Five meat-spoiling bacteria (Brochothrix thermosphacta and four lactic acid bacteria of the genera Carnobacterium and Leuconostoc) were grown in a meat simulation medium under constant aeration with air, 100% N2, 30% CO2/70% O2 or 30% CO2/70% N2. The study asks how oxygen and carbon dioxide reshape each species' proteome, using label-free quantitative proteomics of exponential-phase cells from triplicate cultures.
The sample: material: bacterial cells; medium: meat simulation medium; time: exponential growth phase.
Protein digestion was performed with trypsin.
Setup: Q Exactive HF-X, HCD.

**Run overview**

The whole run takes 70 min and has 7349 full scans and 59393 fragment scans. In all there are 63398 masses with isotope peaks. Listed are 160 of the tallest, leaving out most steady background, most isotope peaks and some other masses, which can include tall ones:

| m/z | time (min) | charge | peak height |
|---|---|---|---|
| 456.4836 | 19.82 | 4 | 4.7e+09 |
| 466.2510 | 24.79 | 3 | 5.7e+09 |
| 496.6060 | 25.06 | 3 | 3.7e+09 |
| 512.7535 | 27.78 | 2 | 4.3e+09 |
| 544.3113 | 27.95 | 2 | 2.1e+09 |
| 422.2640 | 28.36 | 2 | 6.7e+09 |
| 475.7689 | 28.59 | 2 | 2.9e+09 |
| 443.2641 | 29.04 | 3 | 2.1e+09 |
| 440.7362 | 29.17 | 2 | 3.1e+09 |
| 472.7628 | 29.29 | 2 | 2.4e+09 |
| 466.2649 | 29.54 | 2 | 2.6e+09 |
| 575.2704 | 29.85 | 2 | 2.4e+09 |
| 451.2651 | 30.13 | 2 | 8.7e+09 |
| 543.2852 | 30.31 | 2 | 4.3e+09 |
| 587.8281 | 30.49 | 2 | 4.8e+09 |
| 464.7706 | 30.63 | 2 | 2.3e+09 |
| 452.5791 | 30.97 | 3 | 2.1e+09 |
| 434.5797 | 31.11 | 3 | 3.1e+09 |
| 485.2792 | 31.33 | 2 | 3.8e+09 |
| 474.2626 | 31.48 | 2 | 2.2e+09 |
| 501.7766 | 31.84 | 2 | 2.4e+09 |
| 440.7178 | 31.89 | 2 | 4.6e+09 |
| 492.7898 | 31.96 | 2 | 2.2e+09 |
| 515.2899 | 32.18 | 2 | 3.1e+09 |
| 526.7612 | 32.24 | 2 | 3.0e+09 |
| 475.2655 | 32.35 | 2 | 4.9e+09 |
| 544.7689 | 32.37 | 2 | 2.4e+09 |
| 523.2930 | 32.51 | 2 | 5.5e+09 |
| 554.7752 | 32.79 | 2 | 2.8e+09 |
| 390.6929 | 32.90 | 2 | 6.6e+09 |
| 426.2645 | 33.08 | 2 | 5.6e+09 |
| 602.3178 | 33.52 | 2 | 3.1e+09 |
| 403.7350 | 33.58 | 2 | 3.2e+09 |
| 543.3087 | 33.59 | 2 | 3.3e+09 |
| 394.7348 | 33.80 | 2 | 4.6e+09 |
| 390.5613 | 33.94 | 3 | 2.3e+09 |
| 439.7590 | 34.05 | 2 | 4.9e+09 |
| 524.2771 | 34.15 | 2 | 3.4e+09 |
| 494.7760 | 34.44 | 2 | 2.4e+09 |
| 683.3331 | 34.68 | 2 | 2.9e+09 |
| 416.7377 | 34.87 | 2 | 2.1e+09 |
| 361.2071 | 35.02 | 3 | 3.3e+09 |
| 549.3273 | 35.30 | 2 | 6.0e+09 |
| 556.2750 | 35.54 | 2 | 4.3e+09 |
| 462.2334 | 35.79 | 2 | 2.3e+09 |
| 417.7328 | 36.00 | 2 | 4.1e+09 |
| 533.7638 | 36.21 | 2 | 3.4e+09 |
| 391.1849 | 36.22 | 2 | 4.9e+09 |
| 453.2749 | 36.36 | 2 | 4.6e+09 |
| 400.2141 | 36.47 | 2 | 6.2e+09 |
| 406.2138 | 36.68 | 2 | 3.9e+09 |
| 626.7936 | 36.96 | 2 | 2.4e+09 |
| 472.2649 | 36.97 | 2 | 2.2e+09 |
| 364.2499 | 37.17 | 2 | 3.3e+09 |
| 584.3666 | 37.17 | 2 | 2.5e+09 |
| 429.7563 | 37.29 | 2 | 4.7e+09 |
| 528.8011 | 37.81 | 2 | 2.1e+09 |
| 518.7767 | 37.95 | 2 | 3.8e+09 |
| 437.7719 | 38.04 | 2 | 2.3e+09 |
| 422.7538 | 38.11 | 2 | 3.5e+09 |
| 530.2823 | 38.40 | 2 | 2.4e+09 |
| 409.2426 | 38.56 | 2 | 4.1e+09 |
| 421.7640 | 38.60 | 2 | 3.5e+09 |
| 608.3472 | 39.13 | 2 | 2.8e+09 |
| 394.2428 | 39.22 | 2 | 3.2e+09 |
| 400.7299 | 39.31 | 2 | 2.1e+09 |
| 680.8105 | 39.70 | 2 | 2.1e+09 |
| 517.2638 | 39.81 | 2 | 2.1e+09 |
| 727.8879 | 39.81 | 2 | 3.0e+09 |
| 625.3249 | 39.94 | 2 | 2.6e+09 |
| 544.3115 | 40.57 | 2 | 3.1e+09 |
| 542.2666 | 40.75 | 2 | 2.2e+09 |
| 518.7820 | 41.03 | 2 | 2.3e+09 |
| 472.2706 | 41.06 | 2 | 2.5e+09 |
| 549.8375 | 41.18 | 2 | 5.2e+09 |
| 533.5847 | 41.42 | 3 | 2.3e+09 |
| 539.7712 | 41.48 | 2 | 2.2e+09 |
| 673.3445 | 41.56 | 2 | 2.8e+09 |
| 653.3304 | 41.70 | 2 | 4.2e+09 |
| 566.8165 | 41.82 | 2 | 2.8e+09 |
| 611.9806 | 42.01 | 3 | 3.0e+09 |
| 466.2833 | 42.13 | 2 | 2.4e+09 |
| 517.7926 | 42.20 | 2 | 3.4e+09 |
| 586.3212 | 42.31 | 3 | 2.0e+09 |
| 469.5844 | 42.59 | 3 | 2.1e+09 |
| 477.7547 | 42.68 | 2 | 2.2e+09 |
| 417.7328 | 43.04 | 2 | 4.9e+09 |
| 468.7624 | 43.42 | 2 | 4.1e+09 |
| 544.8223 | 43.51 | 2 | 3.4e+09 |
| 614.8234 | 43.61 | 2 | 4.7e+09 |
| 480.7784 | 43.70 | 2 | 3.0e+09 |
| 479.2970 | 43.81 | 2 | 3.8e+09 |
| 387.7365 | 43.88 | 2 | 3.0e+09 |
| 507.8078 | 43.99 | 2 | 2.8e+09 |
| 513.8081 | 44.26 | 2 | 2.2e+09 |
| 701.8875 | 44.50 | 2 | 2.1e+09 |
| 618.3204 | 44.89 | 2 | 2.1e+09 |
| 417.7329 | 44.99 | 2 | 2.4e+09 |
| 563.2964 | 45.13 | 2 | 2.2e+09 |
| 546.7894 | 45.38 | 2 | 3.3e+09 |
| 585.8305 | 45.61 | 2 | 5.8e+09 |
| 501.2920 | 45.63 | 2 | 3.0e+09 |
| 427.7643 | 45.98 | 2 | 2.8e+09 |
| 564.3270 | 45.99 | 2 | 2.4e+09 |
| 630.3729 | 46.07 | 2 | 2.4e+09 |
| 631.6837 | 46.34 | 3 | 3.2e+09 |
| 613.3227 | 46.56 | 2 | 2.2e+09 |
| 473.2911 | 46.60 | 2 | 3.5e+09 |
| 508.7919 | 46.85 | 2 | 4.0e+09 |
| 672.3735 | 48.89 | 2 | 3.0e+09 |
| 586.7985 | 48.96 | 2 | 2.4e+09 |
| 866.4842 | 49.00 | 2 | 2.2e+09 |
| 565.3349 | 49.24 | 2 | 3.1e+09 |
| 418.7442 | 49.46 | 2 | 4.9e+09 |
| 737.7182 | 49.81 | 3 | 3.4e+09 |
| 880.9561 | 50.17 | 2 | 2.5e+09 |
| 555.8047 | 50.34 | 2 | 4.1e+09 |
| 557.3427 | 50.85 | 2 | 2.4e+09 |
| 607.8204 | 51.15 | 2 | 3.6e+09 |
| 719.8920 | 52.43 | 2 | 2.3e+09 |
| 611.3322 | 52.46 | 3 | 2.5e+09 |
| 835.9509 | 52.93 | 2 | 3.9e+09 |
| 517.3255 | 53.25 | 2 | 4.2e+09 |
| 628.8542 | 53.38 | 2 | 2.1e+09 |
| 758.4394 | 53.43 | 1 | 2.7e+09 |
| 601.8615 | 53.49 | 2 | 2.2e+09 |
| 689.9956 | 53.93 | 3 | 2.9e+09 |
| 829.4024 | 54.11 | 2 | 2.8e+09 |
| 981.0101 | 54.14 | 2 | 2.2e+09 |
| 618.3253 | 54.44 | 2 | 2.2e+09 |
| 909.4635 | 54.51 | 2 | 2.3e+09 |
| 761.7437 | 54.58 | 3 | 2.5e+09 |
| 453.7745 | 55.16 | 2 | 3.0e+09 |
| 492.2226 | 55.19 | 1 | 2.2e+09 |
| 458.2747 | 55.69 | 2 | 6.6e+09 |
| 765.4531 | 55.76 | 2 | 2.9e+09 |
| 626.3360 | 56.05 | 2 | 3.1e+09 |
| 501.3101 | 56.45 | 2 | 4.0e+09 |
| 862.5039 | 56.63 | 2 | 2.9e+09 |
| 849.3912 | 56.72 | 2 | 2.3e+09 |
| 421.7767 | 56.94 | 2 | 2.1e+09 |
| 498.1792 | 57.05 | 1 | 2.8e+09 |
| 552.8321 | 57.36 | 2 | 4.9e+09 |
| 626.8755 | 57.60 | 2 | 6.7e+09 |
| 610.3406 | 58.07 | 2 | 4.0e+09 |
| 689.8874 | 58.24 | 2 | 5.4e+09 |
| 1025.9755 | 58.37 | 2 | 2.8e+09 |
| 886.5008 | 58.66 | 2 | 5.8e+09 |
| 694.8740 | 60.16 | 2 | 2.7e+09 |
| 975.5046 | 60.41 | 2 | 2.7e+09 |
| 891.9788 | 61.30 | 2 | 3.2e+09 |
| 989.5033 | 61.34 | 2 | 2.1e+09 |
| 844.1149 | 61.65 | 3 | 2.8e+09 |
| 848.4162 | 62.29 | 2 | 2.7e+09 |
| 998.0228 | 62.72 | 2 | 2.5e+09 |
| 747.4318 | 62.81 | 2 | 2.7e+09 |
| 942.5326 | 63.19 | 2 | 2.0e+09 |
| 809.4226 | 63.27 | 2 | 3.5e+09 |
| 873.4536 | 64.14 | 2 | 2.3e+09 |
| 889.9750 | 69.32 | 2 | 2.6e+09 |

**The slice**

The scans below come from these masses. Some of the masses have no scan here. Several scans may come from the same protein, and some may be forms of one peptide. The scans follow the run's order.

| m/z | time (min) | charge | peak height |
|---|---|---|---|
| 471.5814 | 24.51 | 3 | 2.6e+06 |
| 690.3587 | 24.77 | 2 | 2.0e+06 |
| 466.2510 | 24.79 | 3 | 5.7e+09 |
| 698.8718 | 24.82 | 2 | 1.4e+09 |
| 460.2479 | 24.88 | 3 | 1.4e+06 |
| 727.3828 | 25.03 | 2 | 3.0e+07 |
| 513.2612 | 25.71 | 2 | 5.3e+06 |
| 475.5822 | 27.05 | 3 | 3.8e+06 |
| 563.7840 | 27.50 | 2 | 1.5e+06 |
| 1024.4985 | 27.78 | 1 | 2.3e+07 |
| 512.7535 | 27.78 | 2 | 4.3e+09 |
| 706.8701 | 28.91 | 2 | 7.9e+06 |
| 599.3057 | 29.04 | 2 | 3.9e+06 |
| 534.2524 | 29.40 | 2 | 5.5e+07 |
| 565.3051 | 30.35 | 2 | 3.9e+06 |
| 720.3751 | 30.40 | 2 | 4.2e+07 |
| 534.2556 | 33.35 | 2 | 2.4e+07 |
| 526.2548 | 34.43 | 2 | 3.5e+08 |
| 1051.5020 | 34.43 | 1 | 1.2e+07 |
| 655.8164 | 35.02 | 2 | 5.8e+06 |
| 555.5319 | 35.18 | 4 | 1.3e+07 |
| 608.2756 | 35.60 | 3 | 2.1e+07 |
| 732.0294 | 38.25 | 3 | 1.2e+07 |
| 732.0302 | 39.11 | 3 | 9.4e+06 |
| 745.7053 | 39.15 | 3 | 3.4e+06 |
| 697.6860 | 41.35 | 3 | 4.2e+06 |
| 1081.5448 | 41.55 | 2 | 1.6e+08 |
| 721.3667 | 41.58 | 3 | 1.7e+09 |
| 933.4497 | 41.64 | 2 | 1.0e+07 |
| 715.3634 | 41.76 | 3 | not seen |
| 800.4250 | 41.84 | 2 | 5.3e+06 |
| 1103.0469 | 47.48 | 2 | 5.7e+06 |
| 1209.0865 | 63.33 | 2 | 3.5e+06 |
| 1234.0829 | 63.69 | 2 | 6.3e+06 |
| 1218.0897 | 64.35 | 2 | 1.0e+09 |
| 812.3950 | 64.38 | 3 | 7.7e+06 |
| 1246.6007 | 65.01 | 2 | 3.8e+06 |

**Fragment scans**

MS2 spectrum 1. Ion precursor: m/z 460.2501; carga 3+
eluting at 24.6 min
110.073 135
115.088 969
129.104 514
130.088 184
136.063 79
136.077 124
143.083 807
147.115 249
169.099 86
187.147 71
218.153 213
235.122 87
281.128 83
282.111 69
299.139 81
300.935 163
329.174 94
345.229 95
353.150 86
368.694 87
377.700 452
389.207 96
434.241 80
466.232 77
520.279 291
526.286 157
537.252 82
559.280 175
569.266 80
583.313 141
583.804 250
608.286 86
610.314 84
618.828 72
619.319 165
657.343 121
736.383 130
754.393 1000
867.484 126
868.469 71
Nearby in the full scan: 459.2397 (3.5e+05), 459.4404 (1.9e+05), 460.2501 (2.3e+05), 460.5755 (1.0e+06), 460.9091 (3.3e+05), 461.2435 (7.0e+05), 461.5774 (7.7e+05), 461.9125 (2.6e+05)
Suggested sequence: AAANT(-h2o)TLPHSSGAAK
Certainty: 45%
Not ruled out: AAANTT(-h2o)LPHSSGAAK 45%
Annotated peaks under the best match:
y1 +K	147.115
y2 +A	218.153
y6	520.279
y7 +H	657.343
y7++	329.174
y8 +P	754.393
y8++	377.700
y9 +L	867.484
y9++	434.241
y11++ +T(-h2o)T	526.286
y12++ +N	583.313
y12+++	389.207
y13++ +A	618.828
b2 +AA	143.083
y1-H2O	129.104
y1-NH3	130.088
y8-H2O	736.383
y8-H2O++	368.694
y13-NH3++	610.314
a2	115.088
internal PH	235.122
internal NT(-h2o)T-H2O	281.128
internal NT(-h2o)T	299.139
internal PHSSGA	537.252
immonium H	110.073

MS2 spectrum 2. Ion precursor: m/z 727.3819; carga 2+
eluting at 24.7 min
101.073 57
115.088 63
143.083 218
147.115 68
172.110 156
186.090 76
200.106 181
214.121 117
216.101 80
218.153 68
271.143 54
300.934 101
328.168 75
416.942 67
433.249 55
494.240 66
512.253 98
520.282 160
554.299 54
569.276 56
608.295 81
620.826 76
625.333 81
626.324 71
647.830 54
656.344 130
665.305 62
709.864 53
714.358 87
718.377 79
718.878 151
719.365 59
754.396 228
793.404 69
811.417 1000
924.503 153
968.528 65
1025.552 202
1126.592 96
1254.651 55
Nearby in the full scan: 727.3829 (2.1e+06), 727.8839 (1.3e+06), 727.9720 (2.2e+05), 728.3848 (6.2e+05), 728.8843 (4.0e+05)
Suggested sequence: no reliable match

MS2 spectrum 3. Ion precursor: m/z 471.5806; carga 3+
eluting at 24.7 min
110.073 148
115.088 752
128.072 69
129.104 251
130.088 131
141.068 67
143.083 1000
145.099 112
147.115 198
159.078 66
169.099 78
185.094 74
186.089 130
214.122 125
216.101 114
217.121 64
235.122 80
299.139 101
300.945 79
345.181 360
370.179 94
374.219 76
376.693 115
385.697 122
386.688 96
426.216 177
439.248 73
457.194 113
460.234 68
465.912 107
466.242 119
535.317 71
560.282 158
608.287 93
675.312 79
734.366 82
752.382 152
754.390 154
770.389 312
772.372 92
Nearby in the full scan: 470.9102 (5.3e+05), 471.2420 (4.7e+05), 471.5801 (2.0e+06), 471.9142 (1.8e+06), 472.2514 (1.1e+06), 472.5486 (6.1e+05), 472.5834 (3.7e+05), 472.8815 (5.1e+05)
Suggested sequence: AAANTTLPH(ox)SSGAAK
Certainty: 20%
Not ruled out: AAANTTLP(ox)HSSGAAK 15%
Annotated peaks under the best match:
y1 +K	147.115
y3++ +AA	145.099
y8	770.389
y8++	385.697
b2 +AA	143.083
b3 +A	214.122
y1-H2O	129.104
y1-NH3	130.088
y8-H2O	752.382
y8-H2O++	376.693
a2	115.088
internal AN	186.089
internal NT	216.101
immonium H	110.073

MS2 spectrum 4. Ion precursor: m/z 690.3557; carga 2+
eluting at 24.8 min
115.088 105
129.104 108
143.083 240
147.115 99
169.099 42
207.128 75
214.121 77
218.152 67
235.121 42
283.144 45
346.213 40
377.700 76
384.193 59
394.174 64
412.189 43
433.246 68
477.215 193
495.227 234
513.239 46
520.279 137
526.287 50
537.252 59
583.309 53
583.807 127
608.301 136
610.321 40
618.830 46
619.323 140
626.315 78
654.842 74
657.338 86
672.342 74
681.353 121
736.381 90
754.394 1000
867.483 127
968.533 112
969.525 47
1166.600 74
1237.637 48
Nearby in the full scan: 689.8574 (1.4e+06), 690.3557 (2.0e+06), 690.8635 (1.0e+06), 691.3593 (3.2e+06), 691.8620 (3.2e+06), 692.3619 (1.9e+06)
Suggested sequence: AAAN(-nh3)TTLPHSSGAAK
Certainty: 75%
Annotated peaks:
y1 +K	147.115
y2 +A	218.152
y4 +GA	346.213
y5 +S	433.246
y6 +S	520.279
y7 +H	657.338
y8 +P	754.394
y8++	377.700
y9 +L	867.483
y10 +T	968.533
y12 +N(-nh3)T	1166.600
y12++	583.807
y13 +A	1237.637
y13++	619.323
y14++ +A	654.842
b2 +AA	143.083
b3 +A	214.121
b5 +N(-nh3)T	412.189
b6 +T	513.239
b7 +L	626.315
y1-H2O	129.104
y8-H2O	736.381
y11-H2O++	526.287
y13-H2O++	610.321
b5-H2O	394.174
b6-H2O	495.227
b7-H2O	608.301
b12-H2O++	537.252
a2	115.088
a5	384.193
precursor-H2O++	681.353
internal PH-CO	207.128
internal PH	235.121

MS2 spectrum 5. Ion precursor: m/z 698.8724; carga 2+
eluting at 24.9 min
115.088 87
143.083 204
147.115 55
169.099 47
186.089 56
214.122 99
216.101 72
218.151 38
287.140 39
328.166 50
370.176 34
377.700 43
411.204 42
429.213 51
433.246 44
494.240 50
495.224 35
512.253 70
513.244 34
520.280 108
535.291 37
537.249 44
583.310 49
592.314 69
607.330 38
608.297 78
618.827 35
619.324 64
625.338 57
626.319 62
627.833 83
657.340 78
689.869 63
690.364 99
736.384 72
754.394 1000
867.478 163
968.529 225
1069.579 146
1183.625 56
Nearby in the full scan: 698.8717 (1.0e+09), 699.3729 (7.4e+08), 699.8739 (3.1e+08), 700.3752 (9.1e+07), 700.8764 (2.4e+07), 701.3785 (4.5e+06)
Suggested sequence: AAANTTLPHSSGAAK
Certainty: 99%
Annotated peaks:
y1 +K	147.115
y2 +A	218.151
y5 +SGA	433.246
y6 +S	520.280
y7 +H	657.340
y8 +P	754.394
y8++	377.700
y9 +L	867.478
y10 +T	968.529
y11 +T	1069.579
y11++	535.291
y12 +N	1183.625
y12++	592.314
y13++ +A	627.833
b2 +AA	143.083
b3 +A	214.122
b4 +N	328.166
b5 +T	429.213
y8-H2O	736.384
y12-H2O++	583.310
y13-H2O++	618.827
y13-NH3++	619.324
b5-H2O	411.204
b6-H2O	512.253
b7-H2O	625.338
b7-NH3	626.319
a2	115.088
precursor-H2O++	689.869
precursor-NH3++	690.364
internal AN	186.089
internal NT	216.101
internal ANT	287.140
internal PHSSGA	537.249

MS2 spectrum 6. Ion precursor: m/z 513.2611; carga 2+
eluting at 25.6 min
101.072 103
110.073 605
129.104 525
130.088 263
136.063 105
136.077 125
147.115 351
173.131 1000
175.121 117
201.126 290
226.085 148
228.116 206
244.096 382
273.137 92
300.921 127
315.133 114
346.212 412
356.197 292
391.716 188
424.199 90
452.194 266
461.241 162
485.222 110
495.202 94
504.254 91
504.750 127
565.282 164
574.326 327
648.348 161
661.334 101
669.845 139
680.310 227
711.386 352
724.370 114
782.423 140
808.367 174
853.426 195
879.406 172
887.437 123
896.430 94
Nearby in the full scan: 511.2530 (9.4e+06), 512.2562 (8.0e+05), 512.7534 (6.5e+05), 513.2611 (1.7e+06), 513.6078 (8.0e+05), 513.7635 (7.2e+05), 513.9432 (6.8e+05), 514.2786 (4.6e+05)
Suggested sequence: (fo)-SQAHLDAGAK
Certainty: 55%
Not ruled out: S(fo)QAHLDAGAK 30%
Annotated peaks under the best match:
y1 +K	147.115
y4 +AGA	346.212
y5 +D	461.241
y6 +L	574.326
y7 +H	711.386
y7++	356.197
y8 +A	782.423
y8++	391.716
b2 +(fo)-SQ	244.096
b3 +A	315.133
b4 +H	452.194
b5 +L	565.282
b6 +D	680.310
b8 +AG	808.367
b9 +A	879.406
y1-H2O	129.104
y1-NH3	130.088
y2-NH3	201.126
b2-H2O	226.085
a4	424.199
precursor-H2O++	504.254
precursor-NH3++	504.750
immonium Q	101.072
immonium H	110.073

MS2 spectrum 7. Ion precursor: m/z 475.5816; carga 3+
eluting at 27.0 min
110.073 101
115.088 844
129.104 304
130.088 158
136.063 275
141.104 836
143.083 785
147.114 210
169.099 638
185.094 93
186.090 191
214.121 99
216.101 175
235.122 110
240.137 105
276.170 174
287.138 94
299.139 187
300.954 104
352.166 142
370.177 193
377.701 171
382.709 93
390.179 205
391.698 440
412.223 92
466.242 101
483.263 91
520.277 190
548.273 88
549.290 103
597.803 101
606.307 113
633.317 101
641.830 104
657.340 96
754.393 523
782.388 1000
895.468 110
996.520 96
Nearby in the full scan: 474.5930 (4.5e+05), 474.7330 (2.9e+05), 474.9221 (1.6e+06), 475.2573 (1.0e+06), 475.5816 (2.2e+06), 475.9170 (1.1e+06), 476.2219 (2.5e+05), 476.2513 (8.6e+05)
Suggested sequence: AAANTT(fo)LPHSSGAAK
Certainty: 25%
Not ruled out: AAANTTLPHS(fo)SGAAK 20%; AAANTTLPHSS(fo)GAAK 20%
Annotated peaks under the best match:
y1 +K	147.114
y6	520.277
y7 +H	657.340
y8 +P	754.393
y8++	377.701
y10 +T(fo)L	996.520
y11++ +T	549.290
y12++ +N	606.307
y13++ +A	641.830
b2 +AA	143.083
b3 +A	214.121
y1-H2O	129.104
y1-NH3	130.088
y12-NH3++	597.803
y13-NH3++	633.317
a2	115.088
internal SGA	216.101
internal ANT	287.138
immonium H	110.073

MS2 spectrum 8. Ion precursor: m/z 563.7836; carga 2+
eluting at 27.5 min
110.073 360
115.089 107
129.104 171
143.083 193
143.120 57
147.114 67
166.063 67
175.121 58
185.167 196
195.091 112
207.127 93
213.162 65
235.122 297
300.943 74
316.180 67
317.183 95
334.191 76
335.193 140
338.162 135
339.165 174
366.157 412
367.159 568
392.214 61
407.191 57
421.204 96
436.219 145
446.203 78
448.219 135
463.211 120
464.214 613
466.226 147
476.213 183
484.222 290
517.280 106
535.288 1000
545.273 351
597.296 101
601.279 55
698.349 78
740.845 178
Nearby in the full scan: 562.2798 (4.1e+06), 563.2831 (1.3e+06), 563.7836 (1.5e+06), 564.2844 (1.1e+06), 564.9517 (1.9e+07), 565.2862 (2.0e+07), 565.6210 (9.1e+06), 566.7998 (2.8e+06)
Against scan 5, this peptide measures about 270.18 Da lighter. The peaks in common include scan 5's b2. Moved by the same mass: scan 5's y8 to 484.222 (y5 here), y9 to 597.296 (y6 here), y10 to 698.349 (y7 here).
Suggested sequence: AAANTTLPHSSG
Certainty: 75%
Annotated peaks:
y5	484.222
y6 +L	597.296
y7 +T	698.349
b2 +AA	143.083
y9-H2O++	448.219
a2	115.089
immonium H	110.073

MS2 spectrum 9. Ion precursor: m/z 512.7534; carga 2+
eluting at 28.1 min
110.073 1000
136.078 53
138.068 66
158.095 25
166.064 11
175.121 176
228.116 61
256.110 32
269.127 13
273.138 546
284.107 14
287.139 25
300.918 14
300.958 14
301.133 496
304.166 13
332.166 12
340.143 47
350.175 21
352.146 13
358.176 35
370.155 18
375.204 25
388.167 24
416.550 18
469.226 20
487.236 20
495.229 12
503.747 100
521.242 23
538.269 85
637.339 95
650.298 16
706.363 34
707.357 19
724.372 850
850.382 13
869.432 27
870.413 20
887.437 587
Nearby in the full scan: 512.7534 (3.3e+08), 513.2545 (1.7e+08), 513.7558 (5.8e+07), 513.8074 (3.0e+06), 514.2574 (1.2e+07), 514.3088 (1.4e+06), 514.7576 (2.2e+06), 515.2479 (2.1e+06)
Suggested sequence: HYSVYAER
Certainty: 99%
Annotated peaks:
y1 +R	175.121
y2 +E	304.166
y3 +A	375.204
y4 +Y	538.269
y5 +V	637.339
y6 +S	724.372
y7 +Y	887.437
b2 +HY	301.133
b3 +S	388.167
b4 +V	487.236
b5 +Y	650.298
b7 +AE	850.382
y1-NH3	158.095
y2-NH3	287.139
y3-NH3	358.176
y4-NH3	521.242
y6-H2O	706.363
y7-H2O	869.432
y7-NH3	870.413
b3-H2O	370.155
b4-H2O	469.226
a2	273.138
precursor-H2O++	503.747
internal YSV-H2O	332.166
internal YSV	350.175
immonium H	110.073
immonium Y	136.078

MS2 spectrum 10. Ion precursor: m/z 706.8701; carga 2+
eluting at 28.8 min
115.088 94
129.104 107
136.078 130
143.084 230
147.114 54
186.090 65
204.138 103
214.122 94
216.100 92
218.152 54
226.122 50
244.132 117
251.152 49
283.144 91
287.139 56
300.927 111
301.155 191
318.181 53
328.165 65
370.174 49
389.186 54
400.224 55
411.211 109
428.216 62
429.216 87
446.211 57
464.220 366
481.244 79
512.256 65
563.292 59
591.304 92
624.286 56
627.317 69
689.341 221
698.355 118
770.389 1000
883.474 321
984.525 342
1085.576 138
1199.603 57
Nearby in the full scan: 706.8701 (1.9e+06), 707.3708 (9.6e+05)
Suggested sequence: AAANTTLPH(ox)SSGAAK
Certainty: 40%
Not ruled out: AAANTTLP(ox)HSSGAAK 30%
Annotated peaks under the best match:
y1 +K	147.114
y2 +A	218.152
y8	770.389
y9 +L	883.474
y10 +T	984.525
y11 +T	1085.576
y12 +N	1199.603
b2 +AA	143.084
b3 +A	214.122
b4 +N	328.165
b5 +T	429.216
y1-H2O	129.104
y12-H2O++	591.304
y13-NH3++	627.317
b6-H2O	512.256
a2	115.088
precursor-NH3++	698.355
internal AN	186.090
internal NT	216.100
internal ANT	287.139

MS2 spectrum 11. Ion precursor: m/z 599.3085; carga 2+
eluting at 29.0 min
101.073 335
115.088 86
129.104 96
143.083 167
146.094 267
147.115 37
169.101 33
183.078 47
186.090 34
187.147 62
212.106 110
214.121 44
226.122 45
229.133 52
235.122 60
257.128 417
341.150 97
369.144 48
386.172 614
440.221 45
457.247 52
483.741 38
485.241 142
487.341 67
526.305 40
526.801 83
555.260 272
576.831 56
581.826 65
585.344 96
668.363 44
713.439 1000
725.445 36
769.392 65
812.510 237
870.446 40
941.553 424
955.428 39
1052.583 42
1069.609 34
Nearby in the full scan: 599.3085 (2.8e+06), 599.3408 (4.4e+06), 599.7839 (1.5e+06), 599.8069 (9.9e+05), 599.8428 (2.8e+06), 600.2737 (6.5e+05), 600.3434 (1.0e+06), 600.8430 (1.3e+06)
Compared with scan 5, the neutral mass is about 199.13 Da lighter. Recurring here: that scan's b2 and b3. Moved by the same mass: that scan's y8 to 555.260 (y6 here), y10 to 769.392 (y8 here), y11 to 870.446 (y9 here).
Suggested sequence: AAANTTLPHSSGA
Certainty: 80%
Annotated peaks:
y6	555.260
y8 +TL	769.392
y9 +T	870.446
b2 +AA	143.083
b3 +A	214.121
y10-H2O++	483.741
a2	115.088

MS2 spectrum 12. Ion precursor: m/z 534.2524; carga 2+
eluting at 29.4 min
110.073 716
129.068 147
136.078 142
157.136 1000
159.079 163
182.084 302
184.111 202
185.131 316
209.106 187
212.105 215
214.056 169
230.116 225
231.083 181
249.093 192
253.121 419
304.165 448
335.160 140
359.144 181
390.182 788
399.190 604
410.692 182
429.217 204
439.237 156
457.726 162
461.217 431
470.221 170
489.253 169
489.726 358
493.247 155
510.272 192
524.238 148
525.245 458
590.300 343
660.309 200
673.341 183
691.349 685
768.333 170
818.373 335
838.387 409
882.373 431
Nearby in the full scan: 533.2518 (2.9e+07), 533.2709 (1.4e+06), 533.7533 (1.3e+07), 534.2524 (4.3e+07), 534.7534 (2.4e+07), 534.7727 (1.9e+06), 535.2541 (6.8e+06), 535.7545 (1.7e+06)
Suggested sequence: AGTM(ox)TTVHAY
Certainty: 99%
Annotated peaks:
y1 +Y	182.084
y2 +A	253.121
y3 +H	390.182
y4 +V	489.253
y5 +T	590.300
y6 +T	691.349
y7 +M(ox)	838.387
y8++ +T	470.221
b2 +AG	129.068
b3 +T	230.116
y6-H2O	673.341
y7-H2O++	410.692
y8-H2O++	461.217
y9-H2O++	489.726
b3-H2O	212.105
b4-H2O	359.144
b7-H2O	660.309
b8-H2O++	399.190
precursor-H2O++	525.245
internal GT	159.079
internal HA	209.106
internal TM(ox)-H2O	231.083
internal TM(ox)	249.093
internal TTVH	439.237
immonium H	110.073
immonium Y	136.078

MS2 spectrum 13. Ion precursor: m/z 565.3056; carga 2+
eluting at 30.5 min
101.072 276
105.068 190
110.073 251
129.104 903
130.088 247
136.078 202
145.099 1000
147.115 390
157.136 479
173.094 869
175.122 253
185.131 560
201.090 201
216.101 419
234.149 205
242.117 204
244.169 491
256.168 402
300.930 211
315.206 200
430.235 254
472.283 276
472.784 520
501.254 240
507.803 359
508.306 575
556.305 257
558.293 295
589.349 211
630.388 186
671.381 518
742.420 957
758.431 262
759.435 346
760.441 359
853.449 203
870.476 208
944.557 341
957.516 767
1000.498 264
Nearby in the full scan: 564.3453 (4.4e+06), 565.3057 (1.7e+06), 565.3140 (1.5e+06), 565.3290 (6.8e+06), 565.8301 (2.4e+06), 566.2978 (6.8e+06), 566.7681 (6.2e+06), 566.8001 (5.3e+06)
Suggested sequence: TASQALQDAPK
Certainty: 99%
Annotated peaks:
y1 +K	147.115
y2 +P	244.169
y3 +A	315.206
y4 +D	430.235
y5 +Q	558.293
y6 +L	671.381
y7 +A	742.420
y8 +Q	870.476
y9 +S	957.516
b2 +TA	173.094
y1-H2O	129.104
y1-NH3	130.088
y8-NH3	853.449
b3-H2O	242.117
a2	145.099
precursor-H2O++	556.305
internal AL-CO	157.136
internal AL	185.131
internal SQ	216.101
immonium Q	101.072

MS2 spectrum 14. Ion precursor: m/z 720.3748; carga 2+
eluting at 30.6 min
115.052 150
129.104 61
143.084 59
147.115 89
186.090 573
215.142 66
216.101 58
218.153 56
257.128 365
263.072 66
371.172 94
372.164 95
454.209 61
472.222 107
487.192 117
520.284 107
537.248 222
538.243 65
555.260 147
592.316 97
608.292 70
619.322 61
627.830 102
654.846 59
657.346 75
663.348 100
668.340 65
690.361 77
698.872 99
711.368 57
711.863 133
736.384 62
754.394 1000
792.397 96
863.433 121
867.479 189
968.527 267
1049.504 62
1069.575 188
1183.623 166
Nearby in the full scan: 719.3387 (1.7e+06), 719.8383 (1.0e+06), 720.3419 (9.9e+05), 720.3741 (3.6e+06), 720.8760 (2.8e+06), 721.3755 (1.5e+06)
Relative to scan 5, the neutral mass is about 43.00 Da heavier. The peaks in common include that scan's y7, y8, y9, y10, y11, y12, y12++ and y13++. Shifted by that mass: that scan's b2 to 186.090, b3 to 257.128, b4 to 371.172, b5 to 472.222.
Suggested sequence: (carb)-AAANTTLPHSSGAAK
Certainty: 85%
Annotated peaks:
y1 +K	147.115
y2 +A	218.153
y6	520.284
y7 +H	657.346
y8 +P	754.394
y9 +L	867.479
y10 +T	968.527
y11 +T	1069.575
y12 +N	1183.623
y12++	592.316
y13++ +A	627.830
y14++ +A	663.348
b1 +(carb)-A	115.052
b2 +A	186.090
b3 +A	257.128
b4 +N	371.172
b5 +T	472.222
y1-H2O	129.104
y8-H2O	736.384
y13-NH3++	619.322
y14-NH3++	654.846
b5-H2O	454.209
b6-H2O	555.260
b7-H2O	668.340
precursor-H2O++	711.368
precursor-NH3++	711.863
internal AA	143.084
internal TL	215.142
internal NT	216.101
internal PHSSGA	537.248

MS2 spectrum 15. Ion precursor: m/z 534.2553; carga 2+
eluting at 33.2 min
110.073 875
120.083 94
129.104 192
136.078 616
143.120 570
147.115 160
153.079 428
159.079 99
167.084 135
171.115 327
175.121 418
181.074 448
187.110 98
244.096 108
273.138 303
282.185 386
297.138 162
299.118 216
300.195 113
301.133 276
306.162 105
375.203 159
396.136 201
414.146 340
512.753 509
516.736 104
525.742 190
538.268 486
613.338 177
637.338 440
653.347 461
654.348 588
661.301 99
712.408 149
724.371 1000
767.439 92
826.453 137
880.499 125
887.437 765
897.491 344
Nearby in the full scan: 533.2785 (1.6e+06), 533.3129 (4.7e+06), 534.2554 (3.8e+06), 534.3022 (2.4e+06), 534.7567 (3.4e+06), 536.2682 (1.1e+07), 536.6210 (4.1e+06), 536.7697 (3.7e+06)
Against scan 9, this peptide measures about 43.00 Da heavier. Shared peaks include that scan's y1, y3, y4, y5, y6 and y7.
Suggested sequence: (carb)-HYSVYAER
Certainty: 90%
Annotated peaks:
y1 +R	175.121
y3 +AE	375.203
y4 +Y	538.268
y5 +V	637.338
y6 +S	724.371
y7 +Y	887.437
b1 +(carb)-H	181.074
a1	153.079
precursor-NH3++	525.742
internal SV	187.110
immonium H	110.073
immonium Y	136.078

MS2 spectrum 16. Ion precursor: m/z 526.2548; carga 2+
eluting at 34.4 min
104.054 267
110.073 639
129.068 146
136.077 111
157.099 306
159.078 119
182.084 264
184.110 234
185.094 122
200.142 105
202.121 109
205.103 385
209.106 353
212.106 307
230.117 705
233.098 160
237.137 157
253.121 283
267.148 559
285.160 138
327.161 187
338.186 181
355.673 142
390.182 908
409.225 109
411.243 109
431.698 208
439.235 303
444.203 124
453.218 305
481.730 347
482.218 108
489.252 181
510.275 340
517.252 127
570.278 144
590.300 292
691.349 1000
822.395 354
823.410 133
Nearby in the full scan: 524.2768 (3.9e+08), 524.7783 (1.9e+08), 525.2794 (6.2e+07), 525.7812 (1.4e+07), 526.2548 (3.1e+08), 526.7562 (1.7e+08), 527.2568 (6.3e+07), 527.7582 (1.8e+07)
Against scan 12, the neutral mass is about 16.00 Da lighter. Shared peaks include scan 12's b2, b3, y1, y2, y3, y4, y5 and y6. Shifted by that mass: scan 12's y7 to 822.395.
Suggested sequence: AGTMTTVHAY
Certainty: 99%
Annotated peaks:
y1 +Y	182.084
y2 +A	253.121
y3 +H	390.182
y4 +V	489.252
y5 +T	590.300
y6 +T	691.349
y7 +M	822.395
b2 +AG	129.068
b3 +T	230.117
y8-H2O++	453.218
y9-H2O++	481.730
b3-H2O	212.106
a3	202.121
precursor-H2O++	517.252
internal GT	159.078
internal TM-CO	205.103
internal HA	209.106
internal TM	233.098
internal VH	237.137
internal TVH	338.186
internal TVHA	409.225
internal TTVH	439.235
immonium M	104.054
immonium H	110.073
immonium Y	136.077

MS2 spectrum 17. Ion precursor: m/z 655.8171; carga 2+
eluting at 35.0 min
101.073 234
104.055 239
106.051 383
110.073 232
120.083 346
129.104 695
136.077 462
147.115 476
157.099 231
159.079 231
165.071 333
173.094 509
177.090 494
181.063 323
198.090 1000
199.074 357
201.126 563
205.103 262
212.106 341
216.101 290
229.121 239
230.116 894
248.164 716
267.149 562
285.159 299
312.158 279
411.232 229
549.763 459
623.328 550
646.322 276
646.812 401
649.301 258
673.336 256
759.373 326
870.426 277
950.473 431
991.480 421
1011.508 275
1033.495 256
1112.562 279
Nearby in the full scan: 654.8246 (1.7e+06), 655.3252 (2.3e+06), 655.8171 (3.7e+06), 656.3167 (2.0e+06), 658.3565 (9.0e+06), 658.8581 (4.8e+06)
Against scan 16, the neutral mass is about 259.12 Da heavier. Shared peaks include that scan's b3. Moved by the same mass: that scan's y3 to 649.301 (y6 here), y6 to 950.473 (y9 here).
Suggested sequence: AGTMTTVHAYTAS
Certainty: 99%
Annotated peaks:
y1 +S	106.051
y2 +A	177.090
y6	649.301
y9 +TTV	950.473
b3 +AGT	230.116
b9	870.426
b10 +Y	1033.495
y2-H2O	159.079
b3-H2O	212.106
a2	101.073
precursor-H2O++	646.812
immonium M	104.055
immonium H	110.073
immonium Y	136.077

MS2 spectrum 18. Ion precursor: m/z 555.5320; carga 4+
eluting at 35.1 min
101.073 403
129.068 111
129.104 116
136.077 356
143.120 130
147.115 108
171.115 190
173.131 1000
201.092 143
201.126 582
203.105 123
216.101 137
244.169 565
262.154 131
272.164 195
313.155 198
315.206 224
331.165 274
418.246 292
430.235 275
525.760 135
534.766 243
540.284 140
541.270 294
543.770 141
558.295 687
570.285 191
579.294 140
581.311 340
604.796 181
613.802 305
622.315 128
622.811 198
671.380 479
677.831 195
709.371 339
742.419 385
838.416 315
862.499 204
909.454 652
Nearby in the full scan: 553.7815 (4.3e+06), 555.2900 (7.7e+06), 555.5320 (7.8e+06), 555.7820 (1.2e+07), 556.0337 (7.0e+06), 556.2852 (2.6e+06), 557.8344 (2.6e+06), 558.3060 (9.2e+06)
Suggested sequence: AGTMTTVH(cam)AYTASQALQDAPK
Certainty: 25%
Not ruled out: AGTM(cam)TTVHAYTASQALQDAPK 5%
Annotated peaks under the best match:
y1 +K	147.115
y2 +P	244.169
y3 +A	315.206
y4 +D	430.235
y5 +Q	558.295
y6 +L	671.380
y7 +A	742.419
b2 +AG	129.068
y1-H2O	129.104
y5-H2O	540.284
y5-NH3	541.270
a2	101.073
immonium Y	136.077

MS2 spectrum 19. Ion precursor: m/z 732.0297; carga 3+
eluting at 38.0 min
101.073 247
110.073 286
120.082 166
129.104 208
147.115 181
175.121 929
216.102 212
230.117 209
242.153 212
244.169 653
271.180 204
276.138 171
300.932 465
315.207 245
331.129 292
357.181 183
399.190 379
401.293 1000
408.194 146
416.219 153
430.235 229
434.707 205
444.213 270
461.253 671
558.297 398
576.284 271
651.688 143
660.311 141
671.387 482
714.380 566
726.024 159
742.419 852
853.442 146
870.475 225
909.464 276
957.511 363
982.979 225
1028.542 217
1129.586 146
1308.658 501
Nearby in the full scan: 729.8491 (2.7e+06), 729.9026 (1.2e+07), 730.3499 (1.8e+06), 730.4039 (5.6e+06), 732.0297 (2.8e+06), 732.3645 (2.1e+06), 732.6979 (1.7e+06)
Suggested sequence: no confident match

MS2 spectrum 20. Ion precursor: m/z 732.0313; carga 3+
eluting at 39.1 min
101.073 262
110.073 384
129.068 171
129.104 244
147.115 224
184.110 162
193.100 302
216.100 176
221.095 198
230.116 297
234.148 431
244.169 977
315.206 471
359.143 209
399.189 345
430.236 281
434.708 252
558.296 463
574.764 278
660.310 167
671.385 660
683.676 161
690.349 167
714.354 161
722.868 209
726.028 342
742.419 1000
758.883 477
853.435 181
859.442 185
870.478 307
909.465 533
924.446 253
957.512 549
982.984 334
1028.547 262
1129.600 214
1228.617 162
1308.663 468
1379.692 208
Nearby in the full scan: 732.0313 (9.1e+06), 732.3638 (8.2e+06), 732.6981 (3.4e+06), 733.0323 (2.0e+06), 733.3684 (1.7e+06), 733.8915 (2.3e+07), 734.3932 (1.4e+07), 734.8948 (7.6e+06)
Suggested sequence: not identified

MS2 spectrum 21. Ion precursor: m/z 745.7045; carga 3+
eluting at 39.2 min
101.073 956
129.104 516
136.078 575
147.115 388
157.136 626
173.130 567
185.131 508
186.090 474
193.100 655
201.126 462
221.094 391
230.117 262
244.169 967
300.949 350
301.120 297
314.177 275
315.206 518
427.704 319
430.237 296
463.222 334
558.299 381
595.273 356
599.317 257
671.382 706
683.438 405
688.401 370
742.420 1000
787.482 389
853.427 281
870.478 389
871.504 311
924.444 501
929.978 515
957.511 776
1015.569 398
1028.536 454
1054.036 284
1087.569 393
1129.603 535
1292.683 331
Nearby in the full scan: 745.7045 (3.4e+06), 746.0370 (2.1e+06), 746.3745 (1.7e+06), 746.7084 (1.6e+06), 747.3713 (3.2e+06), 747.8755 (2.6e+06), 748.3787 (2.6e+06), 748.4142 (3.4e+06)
Against scan 13, this peptide measures about 1105.50 Da heavier. Recurring here: scan 13's y2, y3, y4, y5, y6, y7, y8 and y9.
Suggested sequence: AGTM(ox)TTVH(cam)AYTASQALQDAPK
Certainty: 70%
Annotated peaks:
y1 +K	147.115
y2 +P	244.169
y3 +A	315.206
y4 +D	430.237
y5 +Q	558.299
y6 +L	671.382
y7 +A	742.420
y8 +Q	870.478
y9 +S	957.511
y10 +A	1028.536
y11 +T	1129.603
y12 +Y	1292.683
y17++	929.978
y19++ +TM(ox)	1054.036
b3 +AGT	230.117
y1-H2O	129.104
b8-H2O++	427.704
b9-H2O++	463.222
b11-H2O++	595.273
a2	101.073
internal AL-CO	157.136
internal TV-CO	173.130
internal AL	185.131
internal TV	201.126
immonium Y	136.078

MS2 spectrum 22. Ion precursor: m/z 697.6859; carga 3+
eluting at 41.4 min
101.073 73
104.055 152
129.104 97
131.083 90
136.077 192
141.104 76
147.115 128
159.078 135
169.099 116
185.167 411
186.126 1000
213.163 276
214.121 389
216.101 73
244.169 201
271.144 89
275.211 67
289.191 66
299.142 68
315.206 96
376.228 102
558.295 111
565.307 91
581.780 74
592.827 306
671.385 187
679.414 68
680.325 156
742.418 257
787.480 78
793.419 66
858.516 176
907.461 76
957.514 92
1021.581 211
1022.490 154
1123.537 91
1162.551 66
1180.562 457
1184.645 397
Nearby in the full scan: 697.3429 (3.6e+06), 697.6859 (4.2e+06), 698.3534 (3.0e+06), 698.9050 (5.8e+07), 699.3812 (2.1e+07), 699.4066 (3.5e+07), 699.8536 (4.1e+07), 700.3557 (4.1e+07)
Against scan 13, this peptide measures about 961.44 Da heavier. Recurring here: scan 13's y1, y2, y3, y5, y6, y7 and y9.
Suggested sequence: GTMTTVHAYTASQALQDAPK
Certainty: 90%
Annotated peaks:
y1 +K	147.115
y2 +P	244.169
y3 +A	315.206
y5 +QD	558.295
y6 +L	671.385
y7 +A	742.418
y9 +SQ	957.514
y11++ +TA	565.307
b2 +GT	159.078
y1-H2O	129.104
a2	131.083
immonium Q	101.073
immonium M	104.055
immonium Y	136.077

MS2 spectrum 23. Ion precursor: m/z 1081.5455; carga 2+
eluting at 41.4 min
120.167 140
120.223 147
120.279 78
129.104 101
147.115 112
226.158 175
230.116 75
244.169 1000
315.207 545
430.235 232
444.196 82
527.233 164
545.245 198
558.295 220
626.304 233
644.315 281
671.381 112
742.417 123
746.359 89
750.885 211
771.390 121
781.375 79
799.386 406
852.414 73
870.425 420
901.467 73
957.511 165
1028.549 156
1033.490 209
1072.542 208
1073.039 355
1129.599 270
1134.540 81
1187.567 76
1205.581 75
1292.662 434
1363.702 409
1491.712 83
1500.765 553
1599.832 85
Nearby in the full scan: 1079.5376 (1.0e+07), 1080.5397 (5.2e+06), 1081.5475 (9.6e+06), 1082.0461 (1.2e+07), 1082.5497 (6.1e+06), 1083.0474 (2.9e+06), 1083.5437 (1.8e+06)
Against scan 22, this peptide measures about 71.04 Da heavier. Shared peaks include that scan's y1, y2, y3, y5, y6, y7 and y9. Moved by the same mass: that scan's b2 to 230.116 (b3 here).
Suggested sequence: AGTMTTVHAYTASQALQDAPK
Certainty: 99%
Annotated peaks:
y1 +K	147.115
y2 +P	244.169
y3 +A	315.207
y4 +D	430.235
y5 +Q	558.295
y6 +L	671.381
y7 +A	742.417
y9 +SQ	957.511
y10 +A	1028.549
y11 +T	1129.599
y12 +Y	1292.662
y13 +A	1363.702
y14 +H	1500.765
y14++	750.885
y15 +V	1599.832
y17++ +TT	901.467
b3 +AGT	230.116
b8	799.386
b9 +A	870.425
b10 +Y	1033.490
b11 +T	1134.540
b12 +A	1205.581
b15 +SQA	1491.712
b15++	746.359
y1-H2O	129.104
y2-H2O	226.158
b5-H2O	444.196
b6-H2O	545.245
b7-H2O	644.315
b8-H2O	781.375
b9-H2O	852.414
b12-H2O	1187.567
a8	771.390
precursor-H2O++	1072.542
precursor-NH3++	1073.039

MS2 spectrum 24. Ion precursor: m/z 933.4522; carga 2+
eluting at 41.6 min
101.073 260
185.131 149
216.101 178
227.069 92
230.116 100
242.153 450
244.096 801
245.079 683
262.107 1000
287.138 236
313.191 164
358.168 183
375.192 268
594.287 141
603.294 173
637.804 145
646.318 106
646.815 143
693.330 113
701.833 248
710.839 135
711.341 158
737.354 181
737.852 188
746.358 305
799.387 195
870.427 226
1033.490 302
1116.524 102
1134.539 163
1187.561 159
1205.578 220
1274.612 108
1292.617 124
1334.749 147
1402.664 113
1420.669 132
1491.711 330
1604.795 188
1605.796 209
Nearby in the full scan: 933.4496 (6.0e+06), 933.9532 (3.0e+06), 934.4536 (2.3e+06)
Compared with scan 23, this peptide measures about 296.19 Da lighter. Recurring here: scan 23's b3, b8, b9, b10, b11, b12, b15 and b15++. Moved by the same mass: that scan's y5 to 262.107 (y2 here), y6 to 375.192 (y3 here).
Suggested sequence: AGTMTTVHAYTASQALQD
Certainty: 99%
Annotated peaks:
y2 +QD	262.107
y3 +L	375.192
b3 +AGT	230.116
b8	799.387
b9 +A	870.427
b10 +Y	1033.490
b11 +T	1134.539
b12 +A	1205.578
b12++	603.294
b13 +S	1292.617
b13++	646.815
b14 +Q	1420.669
b14++	710.839
b15 +A	1491.711
b15++	746.358
b16 +L	1604.795
y2-H2O	244.096
y2-NH3	245.079
y3-NH3	358.168
b11-H2O	1116.524
b12-H2O	1187.561
b12-H2O++	594.287
b13-H2O++	637.804
b14-H2O	1402.664
b14-H2O++	701.833
b15-H2O++	737.354
b15-NH3++	737.852
a2	101.073
internal AL	185.131
internal SQ	216.101
internal LQ	242.153
internal ASQ	287.138
internal QAL	313.191
b14++ iso1	711.341
b16 iso1	1605.796

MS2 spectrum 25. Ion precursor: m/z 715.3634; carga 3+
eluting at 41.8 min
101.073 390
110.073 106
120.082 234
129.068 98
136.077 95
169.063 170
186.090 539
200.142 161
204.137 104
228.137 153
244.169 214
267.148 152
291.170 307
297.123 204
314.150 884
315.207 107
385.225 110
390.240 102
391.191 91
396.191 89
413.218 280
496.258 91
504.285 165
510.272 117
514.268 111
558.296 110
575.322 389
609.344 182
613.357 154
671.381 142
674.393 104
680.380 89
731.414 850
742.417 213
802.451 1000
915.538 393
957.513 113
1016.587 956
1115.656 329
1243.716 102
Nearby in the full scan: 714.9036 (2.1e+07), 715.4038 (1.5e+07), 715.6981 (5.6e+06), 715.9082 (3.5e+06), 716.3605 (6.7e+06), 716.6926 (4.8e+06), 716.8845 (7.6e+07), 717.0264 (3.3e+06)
Suggested sequence: AGTMTT(-h2o)VHAYTASQALQDAPK
Certainty: 10%
Not ruled out: AGTMT(-h2o)TVHAYTASQALQDAPK 10%; AGT(-h2o)MTTVHAYTASQALQDAPK 10%
Annotated peaks under the best match:
y2 +PK	244.169
y3 +A	315.207
y5 +QD	558.296
y6 +L	671.381
y7 +A	742.417
y9 +SQ	957.513
b2 +AG	129.068
b8++	391.191
a2	101.073
immonium H	110.073
immonium Y	136.077

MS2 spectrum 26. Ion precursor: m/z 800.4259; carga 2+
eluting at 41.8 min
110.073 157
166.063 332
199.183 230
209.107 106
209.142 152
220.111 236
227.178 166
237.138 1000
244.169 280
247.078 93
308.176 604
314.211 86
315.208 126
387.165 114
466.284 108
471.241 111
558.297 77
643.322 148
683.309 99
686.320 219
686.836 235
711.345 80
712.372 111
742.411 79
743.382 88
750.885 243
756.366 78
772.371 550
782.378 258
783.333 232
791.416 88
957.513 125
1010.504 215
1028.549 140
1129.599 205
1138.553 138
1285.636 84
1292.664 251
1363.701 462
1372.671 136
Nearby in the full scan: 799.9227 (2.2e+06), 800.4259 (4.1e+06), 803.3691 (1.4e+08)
Against scan 13, the neutral mass is about 470.24 Da heavier. Recurring here: scan 13's y2, y3, y5 and y9. Moved by the same mass: that scan's b2 to 643.322 (b6 here).
Suggested sequence: VHAYTASQALQDAPK
Certainty: 90%
Annotated peaks:
y2 +PK	244.169
y3 +A	315.208
y5 +QD	558.297
y9	957.513
y10 +A	1028.549
y11 +T	1129.599
y12 +Y	1292.664
y13 +A	1363.701
y14++ +H	750.885
b2 +VH	237.138
b3 +A	308.176
b4 +Y	471.241
b6 +TA	643.322
b12	1285.636
a2	209.142
precursor-H2O++	791.416
internal HA	209.107
immonium H	110.073

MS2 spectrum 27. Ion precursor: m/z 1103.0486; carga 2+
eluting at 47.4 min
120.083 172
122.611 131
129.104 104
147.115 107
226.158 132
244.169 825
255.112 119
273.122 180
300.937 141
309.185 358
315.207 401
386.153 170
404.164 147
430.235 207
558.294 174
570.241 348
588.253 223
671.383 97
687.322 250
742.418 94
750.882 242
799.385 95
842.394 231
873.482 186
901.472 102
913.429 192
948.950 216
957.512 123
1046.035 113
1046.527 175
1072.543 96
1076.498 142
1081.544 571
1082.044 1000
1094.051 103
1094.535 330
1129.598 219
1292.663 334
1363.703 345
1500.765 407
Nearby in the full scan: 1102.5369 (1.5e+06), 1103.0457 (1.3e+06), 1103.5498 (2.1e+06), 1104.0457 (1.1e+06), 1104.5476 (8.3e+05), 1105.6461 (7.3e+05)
Against scan 23, this peptide measures about 43.01 Da heavier. The peaks in common include that scan's y7, y9, y11, y12, y13, y14, y14++ and y17++. Shifted by that mass: that scan's b3 to 273.122, b8 to 842.394, b9 to 913.429, b10 to 1076.498.
Suggested sequence: (carb)-AGTMTTVHAYTASQALQDAPK
Certainty: 85%
Annotated peaks:
y1 +K	147.115
y2 +P	244.169
y3 +A	315.207
y4 +D	430.235
y5 +Q	558.294
y6 +L	671.383
y7 +A	742.418
y9 +SQ	957.512
y11 +TA	1129.598
y12 +Y	1292.663
y13 +A	1363.703
y14 +H	1500.765
y14++	750.882
y17++ +TTV	901.472
y20++ +GTM	1046.035
b3 +(carb)-AGT	273.122
b4 +M	404.164
b8	842.394
b9 +A	913.429
b10 +Y	1076.498
y1-H2O	129.104
y2-H2O	226.158
b3-H2O	255.112
b4-H2O	386.153
b6-H2O	588.253
b7-H2O	687.322
precursor-H2O++	1094.051
precursor-NH3++	1094.535

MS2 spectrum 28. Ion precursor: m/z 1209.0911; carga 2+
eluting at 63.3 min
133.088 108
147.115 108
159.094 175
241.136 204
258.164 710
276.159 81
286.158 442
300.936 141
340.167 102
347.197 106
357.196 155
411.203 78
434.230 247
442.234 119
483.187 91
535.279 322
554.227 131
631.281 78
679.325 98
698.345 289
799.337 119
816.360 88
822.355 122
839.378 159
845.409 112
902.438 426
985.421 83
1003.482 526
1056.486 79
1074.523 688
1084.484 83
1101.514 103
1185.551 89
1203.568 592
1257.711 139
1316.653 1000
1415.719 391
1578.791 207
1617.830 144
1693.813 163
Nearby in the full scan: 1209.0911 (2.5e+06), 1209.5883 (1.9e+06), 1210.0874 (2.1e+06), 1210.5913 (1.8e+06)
Suggested sequence: WVAND(-h2o)GVDYVLEATGFYTSAEK
Certainty: 80%
Annotated peaks:
y1 +K	147.115
y2 +E	276.159
y3 +A	347.197
y4 +S	434.230
y5 +T	535.279
y6 +Y	698.345
y7 +F	845.409
y8 +G	902.438
y9 +T	1003.482
y10 +A	1074.523
y11 +E	1203.568
y12 +L	1316.653
y13 +V	1415.719
y14 +Y	1578.791
y15 +D	1693.813
b2 +WV	286.158
b3 +A	357.196
b8	839.378
b10 +YV	1101.514
y11-H2O	1185.551
b8-NH3	822.355
b9-NH3	985.421
b10-NH3	1084.484
a2	258.164
immonium W	159.094

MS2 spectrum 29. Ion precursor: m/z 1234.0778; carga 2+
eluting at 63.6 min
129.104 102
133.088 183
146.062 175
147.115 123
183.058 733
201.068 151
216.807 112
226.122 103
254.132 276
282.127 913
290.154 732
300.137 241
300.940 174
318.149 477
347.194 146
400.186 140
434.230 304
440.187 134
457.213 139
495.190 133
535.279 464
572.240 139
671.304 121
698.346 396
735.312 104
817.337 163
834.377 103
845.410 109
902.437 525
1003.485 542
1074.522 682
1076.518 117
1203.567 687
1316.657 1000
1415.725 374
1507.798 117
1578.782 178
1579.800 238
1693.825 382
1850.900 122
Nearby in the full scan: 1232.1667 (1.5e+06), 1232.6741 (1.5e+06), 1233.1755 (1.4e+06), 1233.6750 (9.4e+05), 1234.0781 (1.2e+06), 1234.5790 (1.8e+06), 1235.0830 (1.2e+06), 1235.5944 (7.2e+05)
Suggested sequence: W(diox)VANDGVDYVLEATGFYTSAEK
Certainty: 90%
Annotated peaks:
y1 +K	147.115
y3 +AE	347.194
y4 +S	434.230
y5 +T	535.279
y6 +Y	698.346
y7 +F	845.410
y8 +G	902.437
y9 +T	1003.485
y10 +A	1074.522
y11 +E	1203.567
y12 +L	1316.657
y13 +V	1415.725
y14 +Y	1578.782
y15 +D	1693.825
b2 +W(diox)V	318.149
y1-H2O	129.104
b2-H2O	300.137
a2	290.154
internal VAND	400.186

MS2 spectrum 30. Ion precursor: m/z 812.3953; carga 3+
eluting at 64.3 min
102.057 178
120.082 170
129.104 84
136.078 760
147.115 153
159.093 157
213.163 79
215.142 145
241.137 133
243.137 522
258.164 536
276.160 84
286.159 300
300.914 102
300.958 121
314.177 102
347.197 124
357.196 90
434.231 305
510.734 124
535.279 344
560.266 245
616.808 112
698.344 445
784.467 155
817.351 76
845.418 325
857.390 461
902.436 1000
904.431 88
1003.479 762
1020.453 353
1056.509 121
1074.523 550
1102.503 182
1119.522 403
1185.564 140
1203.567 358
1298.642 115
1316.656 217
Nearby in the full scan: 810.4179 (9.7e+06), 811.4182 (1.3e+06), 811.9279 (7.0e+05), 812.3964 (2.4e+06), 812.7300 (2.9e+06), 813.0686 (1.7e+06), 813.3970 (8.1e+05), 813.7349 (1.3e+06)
Relative to scan 29, this peptide measures about 31.98 Da lighter. Recurring here: that scan's y5, y6, y7, y8, y9, y10, y11 and y12.
Suggested sequence: WVANDGVDYVLEATGFYTSAEK
Certainty: 99%
Annotated peaks:
y1 +K	147.115
y2 +E	276.160
y3 +A	347.197
y4 +S	434.231
y5 +T	535.279
y6 +Y	698.344
y7 +F	845.418
y8 +G	902.436
y9 +T	1003.479
y10 +A	1074.523
y11 +E	1203.567
y12 +L	1316.656
b2 +WV	286.159
b3 +A	357.196
b8	857.390
b9 +Y	1020.453
b10 +V	1119.522
y1-H2O	129.104
y10-H2O	1056.509
y11-H2O	1185.564
y12-H2O	1298.642
b10-NH3	1102.503
a2	258.164
internal VL	213.163
internal LE-CO	215.142
internal LE	243.137
internal LEA	314.177
immonium E	102.057
immonium F	120.082
immonium Y	136.078
immonium W	159.093

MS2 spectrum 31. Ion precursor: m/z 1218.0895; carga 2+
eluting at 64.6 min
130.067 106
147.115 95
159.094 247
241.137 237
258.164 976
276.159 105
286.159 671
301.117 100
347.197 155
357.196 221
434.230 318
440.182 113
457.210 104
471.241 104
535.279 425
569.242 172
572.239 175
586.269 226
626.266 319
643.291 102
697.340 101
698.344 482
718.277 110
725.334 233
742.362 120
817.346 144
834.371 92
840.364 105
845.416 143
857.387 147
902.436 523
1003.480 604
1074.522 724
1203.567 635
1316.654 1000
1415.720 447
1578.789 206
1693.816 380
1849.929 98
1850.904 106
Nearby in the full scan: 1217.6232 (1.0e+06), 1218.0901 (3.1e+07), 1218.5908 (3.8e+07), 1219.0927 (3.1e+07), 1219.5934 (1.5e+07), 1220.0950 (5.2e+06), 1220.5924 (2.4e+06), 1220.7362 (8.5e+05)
Same neutral mass as scan 30, at another charge and at about the same time. Recurring here: scan 30's y5, y6, y7, y8, y9, y10, y11 and y12.
Suggested sequence: WVANDGVDYVLEATGFYTSAEK
Certainty: 99%
Annotated peaks:
y1 +K	147.115
y2 +E	276.159
y3 +A	347.197
y4 +S	434.230
y5 +T	535.279
y6 +Y	698.344
y7 +F	845.416
y8 +G	902.436
y9 +T	1003.480
y10 +A	1074.522
y11 +E	1203.567
y12 +L	1316.654
y13 +V	1415.720
y14 +Y	1578.789
y15 +D	1693.816
b2 +WV	286.159
b3 +A	357.196
b4 +N	471.241
b5 +D	586.269
b6 +G	643.291
b7 +V	742.362
b8 +D	857.387
b5-NH3	569.242
b6-NH3	626.266
b7-NH3	725.334
b8-NH3	840.364
a2	258.164
internal AND	301.117
immonium W	159.094

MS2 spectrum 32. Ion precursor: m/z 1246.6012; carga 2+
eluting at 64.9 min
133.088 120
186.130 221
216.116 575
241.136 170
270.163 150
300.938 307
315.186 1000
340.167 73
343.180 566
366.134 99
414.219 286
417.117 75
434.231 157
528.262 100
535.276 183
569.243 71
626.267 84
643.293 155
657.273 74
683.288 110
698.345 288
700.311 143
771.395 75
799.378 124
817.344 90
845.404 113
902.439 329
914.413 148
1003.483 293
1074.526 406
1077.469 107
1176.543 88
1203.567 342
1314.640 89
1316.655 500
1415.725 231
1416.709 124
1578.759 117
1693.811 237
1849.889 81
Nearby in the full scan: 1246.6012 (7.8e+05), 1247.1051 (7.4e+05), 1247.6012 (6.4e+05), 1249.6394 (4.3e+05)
Relative to scan 31, the neutral mass is about 57.02 Da heavier. Recurring here: that scan's y8, y9, y10, y11, y12, y13, y14 and y15. Shifted by that mass: that scan's b2 to 343.180, b3 to 414.219, b4 to 528.262, b5 to 643.293, b6 to 700.311.
Suggested sequence: (cam)-WVANDGVDYVLEATGFYTSAEK
Certainty: 75%
Annotated peaks:
y4	434.231
y5 +T	535.276
y6 +Y	698.345
y7 +F	845.404
y8 +G	902.439
y9 +T	1003.483
y10 +A	1074.526
y11 +E	1203.567
y12 +L	1316.655
y13 +V	1415.725
y14 +Y	1578.759
y15 +D	1693.811
y17 +GV	1849.889
b2 +(cam)-WV	343.180
b3 +A	414.219
b4 +N	528.262
b5 +D	643.293
b6 +G	700.311
b7 +V	799.378
b8 +D	914.413
b9 +Y	1077.469
b10 +V	1176.543
b5-NH3	626.267
b6-NH3	683.288
a1	216.116
a2	315.186

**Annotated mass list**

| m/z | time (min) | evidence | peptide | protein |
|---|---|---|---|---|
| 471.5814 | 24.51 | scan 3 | AAANTTLPH(ox)SSGAAK (only a guess) | gap, if the peptide is right |
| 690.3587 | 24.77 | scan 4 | AAAN(-nh3)TTLPHSSGAAK (uncertain) | gap, if the peptide is right |
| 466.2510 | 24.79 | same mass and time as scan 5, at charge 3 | AAANTTLPHSSGAAK | gap |
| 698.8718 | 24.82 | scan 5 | AAANTTLPHSSGAAK | gap |
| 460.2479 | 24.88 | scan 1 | AAANT(-h2o)TLPHSSGAAK (site uncertain) | gap |
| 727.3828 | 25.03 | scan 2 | unknown | - |
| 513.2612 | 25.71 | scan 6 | (fo)-SQAHLDAGAK (site uncertain) | gap |
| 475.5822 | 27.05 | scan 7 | AAANTT(fo)LPHSSGAAK (only a guess) | gap, if the peptide is right |
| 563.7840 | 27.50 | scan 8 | AAANTTLPHSSG (uncertain) | gap, if the peptide is right |
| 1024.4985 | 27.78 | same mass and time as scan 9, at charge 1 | HYSVYAER | gap |
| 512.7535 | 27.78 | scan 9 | HYSVYAER | gap |
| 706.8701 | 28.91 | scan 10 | AAANTTLPH(ox)SSGAAK (only a guess) | gap, if the peptide is right |
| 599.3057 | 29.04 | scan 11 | AAANTTLPHSSGA (uncertain) | gap, if the peptide is right |
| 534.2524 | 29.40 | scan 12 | AGTM(ox)TTVHAY | gap |
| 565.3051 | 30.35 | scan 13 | TASQALQDAPK | gap |
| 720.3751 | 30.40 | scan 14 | (carb)-AAANTTLPHSSGAAK | gap |
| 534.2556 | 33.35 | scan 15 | (carb)-HYSVYAER | gap |
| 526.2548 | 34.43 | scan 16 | AGTMTTVHAY | gap |
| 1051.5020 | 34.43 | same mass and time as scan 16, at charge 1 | AGTMTTVHAY | gap |
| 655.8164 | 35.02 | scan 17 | AGTMTTVHAYTAS | gap |
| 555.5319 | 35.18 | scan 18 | AGTMTTVH(cam)AYTASQALQDAPK (only a guess) | gap, if the peptide is right |
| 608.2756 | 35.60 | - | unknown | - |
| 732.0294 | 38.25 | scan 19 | unknown | - |
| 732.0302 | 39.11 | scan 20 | unknown | - |
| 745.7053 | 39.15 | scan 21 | AGTM(ox)TTVH(cam)AYTASQALQDAPK (uncertain) | gap, if the peptide is right |
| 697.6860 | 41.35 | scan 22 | GTMTTVHAYTASQALQDAPK | gap |
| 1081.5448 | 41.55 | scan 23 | AGTMTTVHAYTASQALQDAPK | gap |
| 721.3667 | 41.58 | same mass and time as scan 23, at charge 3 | AGTMTTVHAYTASQALQDAPK | gap |
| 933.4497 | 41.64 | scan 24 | AGTMTTVHAYTASQALQD | gap |
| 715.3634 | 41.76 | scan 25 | AGTMTT(-h2o)VHAYTASQALQDAPK (only a guess) | gap, if the peptide is right |
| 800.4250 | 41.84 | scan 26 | VHAYTASQALQDAPK | gap |
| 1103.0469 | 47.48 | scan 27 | (carb)-AGTMTTVHAYTASQALQDAPK | gap |
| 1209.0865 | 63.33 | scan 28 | WVAND(-h2o)GVDYVLEATGFYTSAEK (uncertain) | gap, if the peptide is right |
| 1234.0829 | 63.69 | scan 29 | W(diox)VANDGVDYVLEATGFYTSAEK | gap |
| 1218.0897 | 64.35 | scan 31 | WVANDGVDYVLEATGFYTSAEK | gap |
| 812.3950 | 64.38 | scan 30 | WVANDGVDYVLEATGFYTSAEK | gap |
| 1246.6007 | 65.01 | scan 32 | (cam)-WVANDGVDYVLEATGFYTSAEK (uncertain) | gap, if the peptide is right |

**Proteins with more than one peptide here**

- Scans 1, 5, 6, 9, 12, 13, 14, 15, 16, 17, 22, 23, 24, 26, 27, 29, 30 and 31: 11 peptides of Glyceraldehyde-3-phosphate dehydrogenase (gap, A0A9Q3XSZ6). These scans cover residues 75-82, 89-120, 175-195 and 206-220 of its 338 residues. Scans 3, 4, 7, 8, 10, 11, 18, 21, 25, 28 and 32 may belong here too.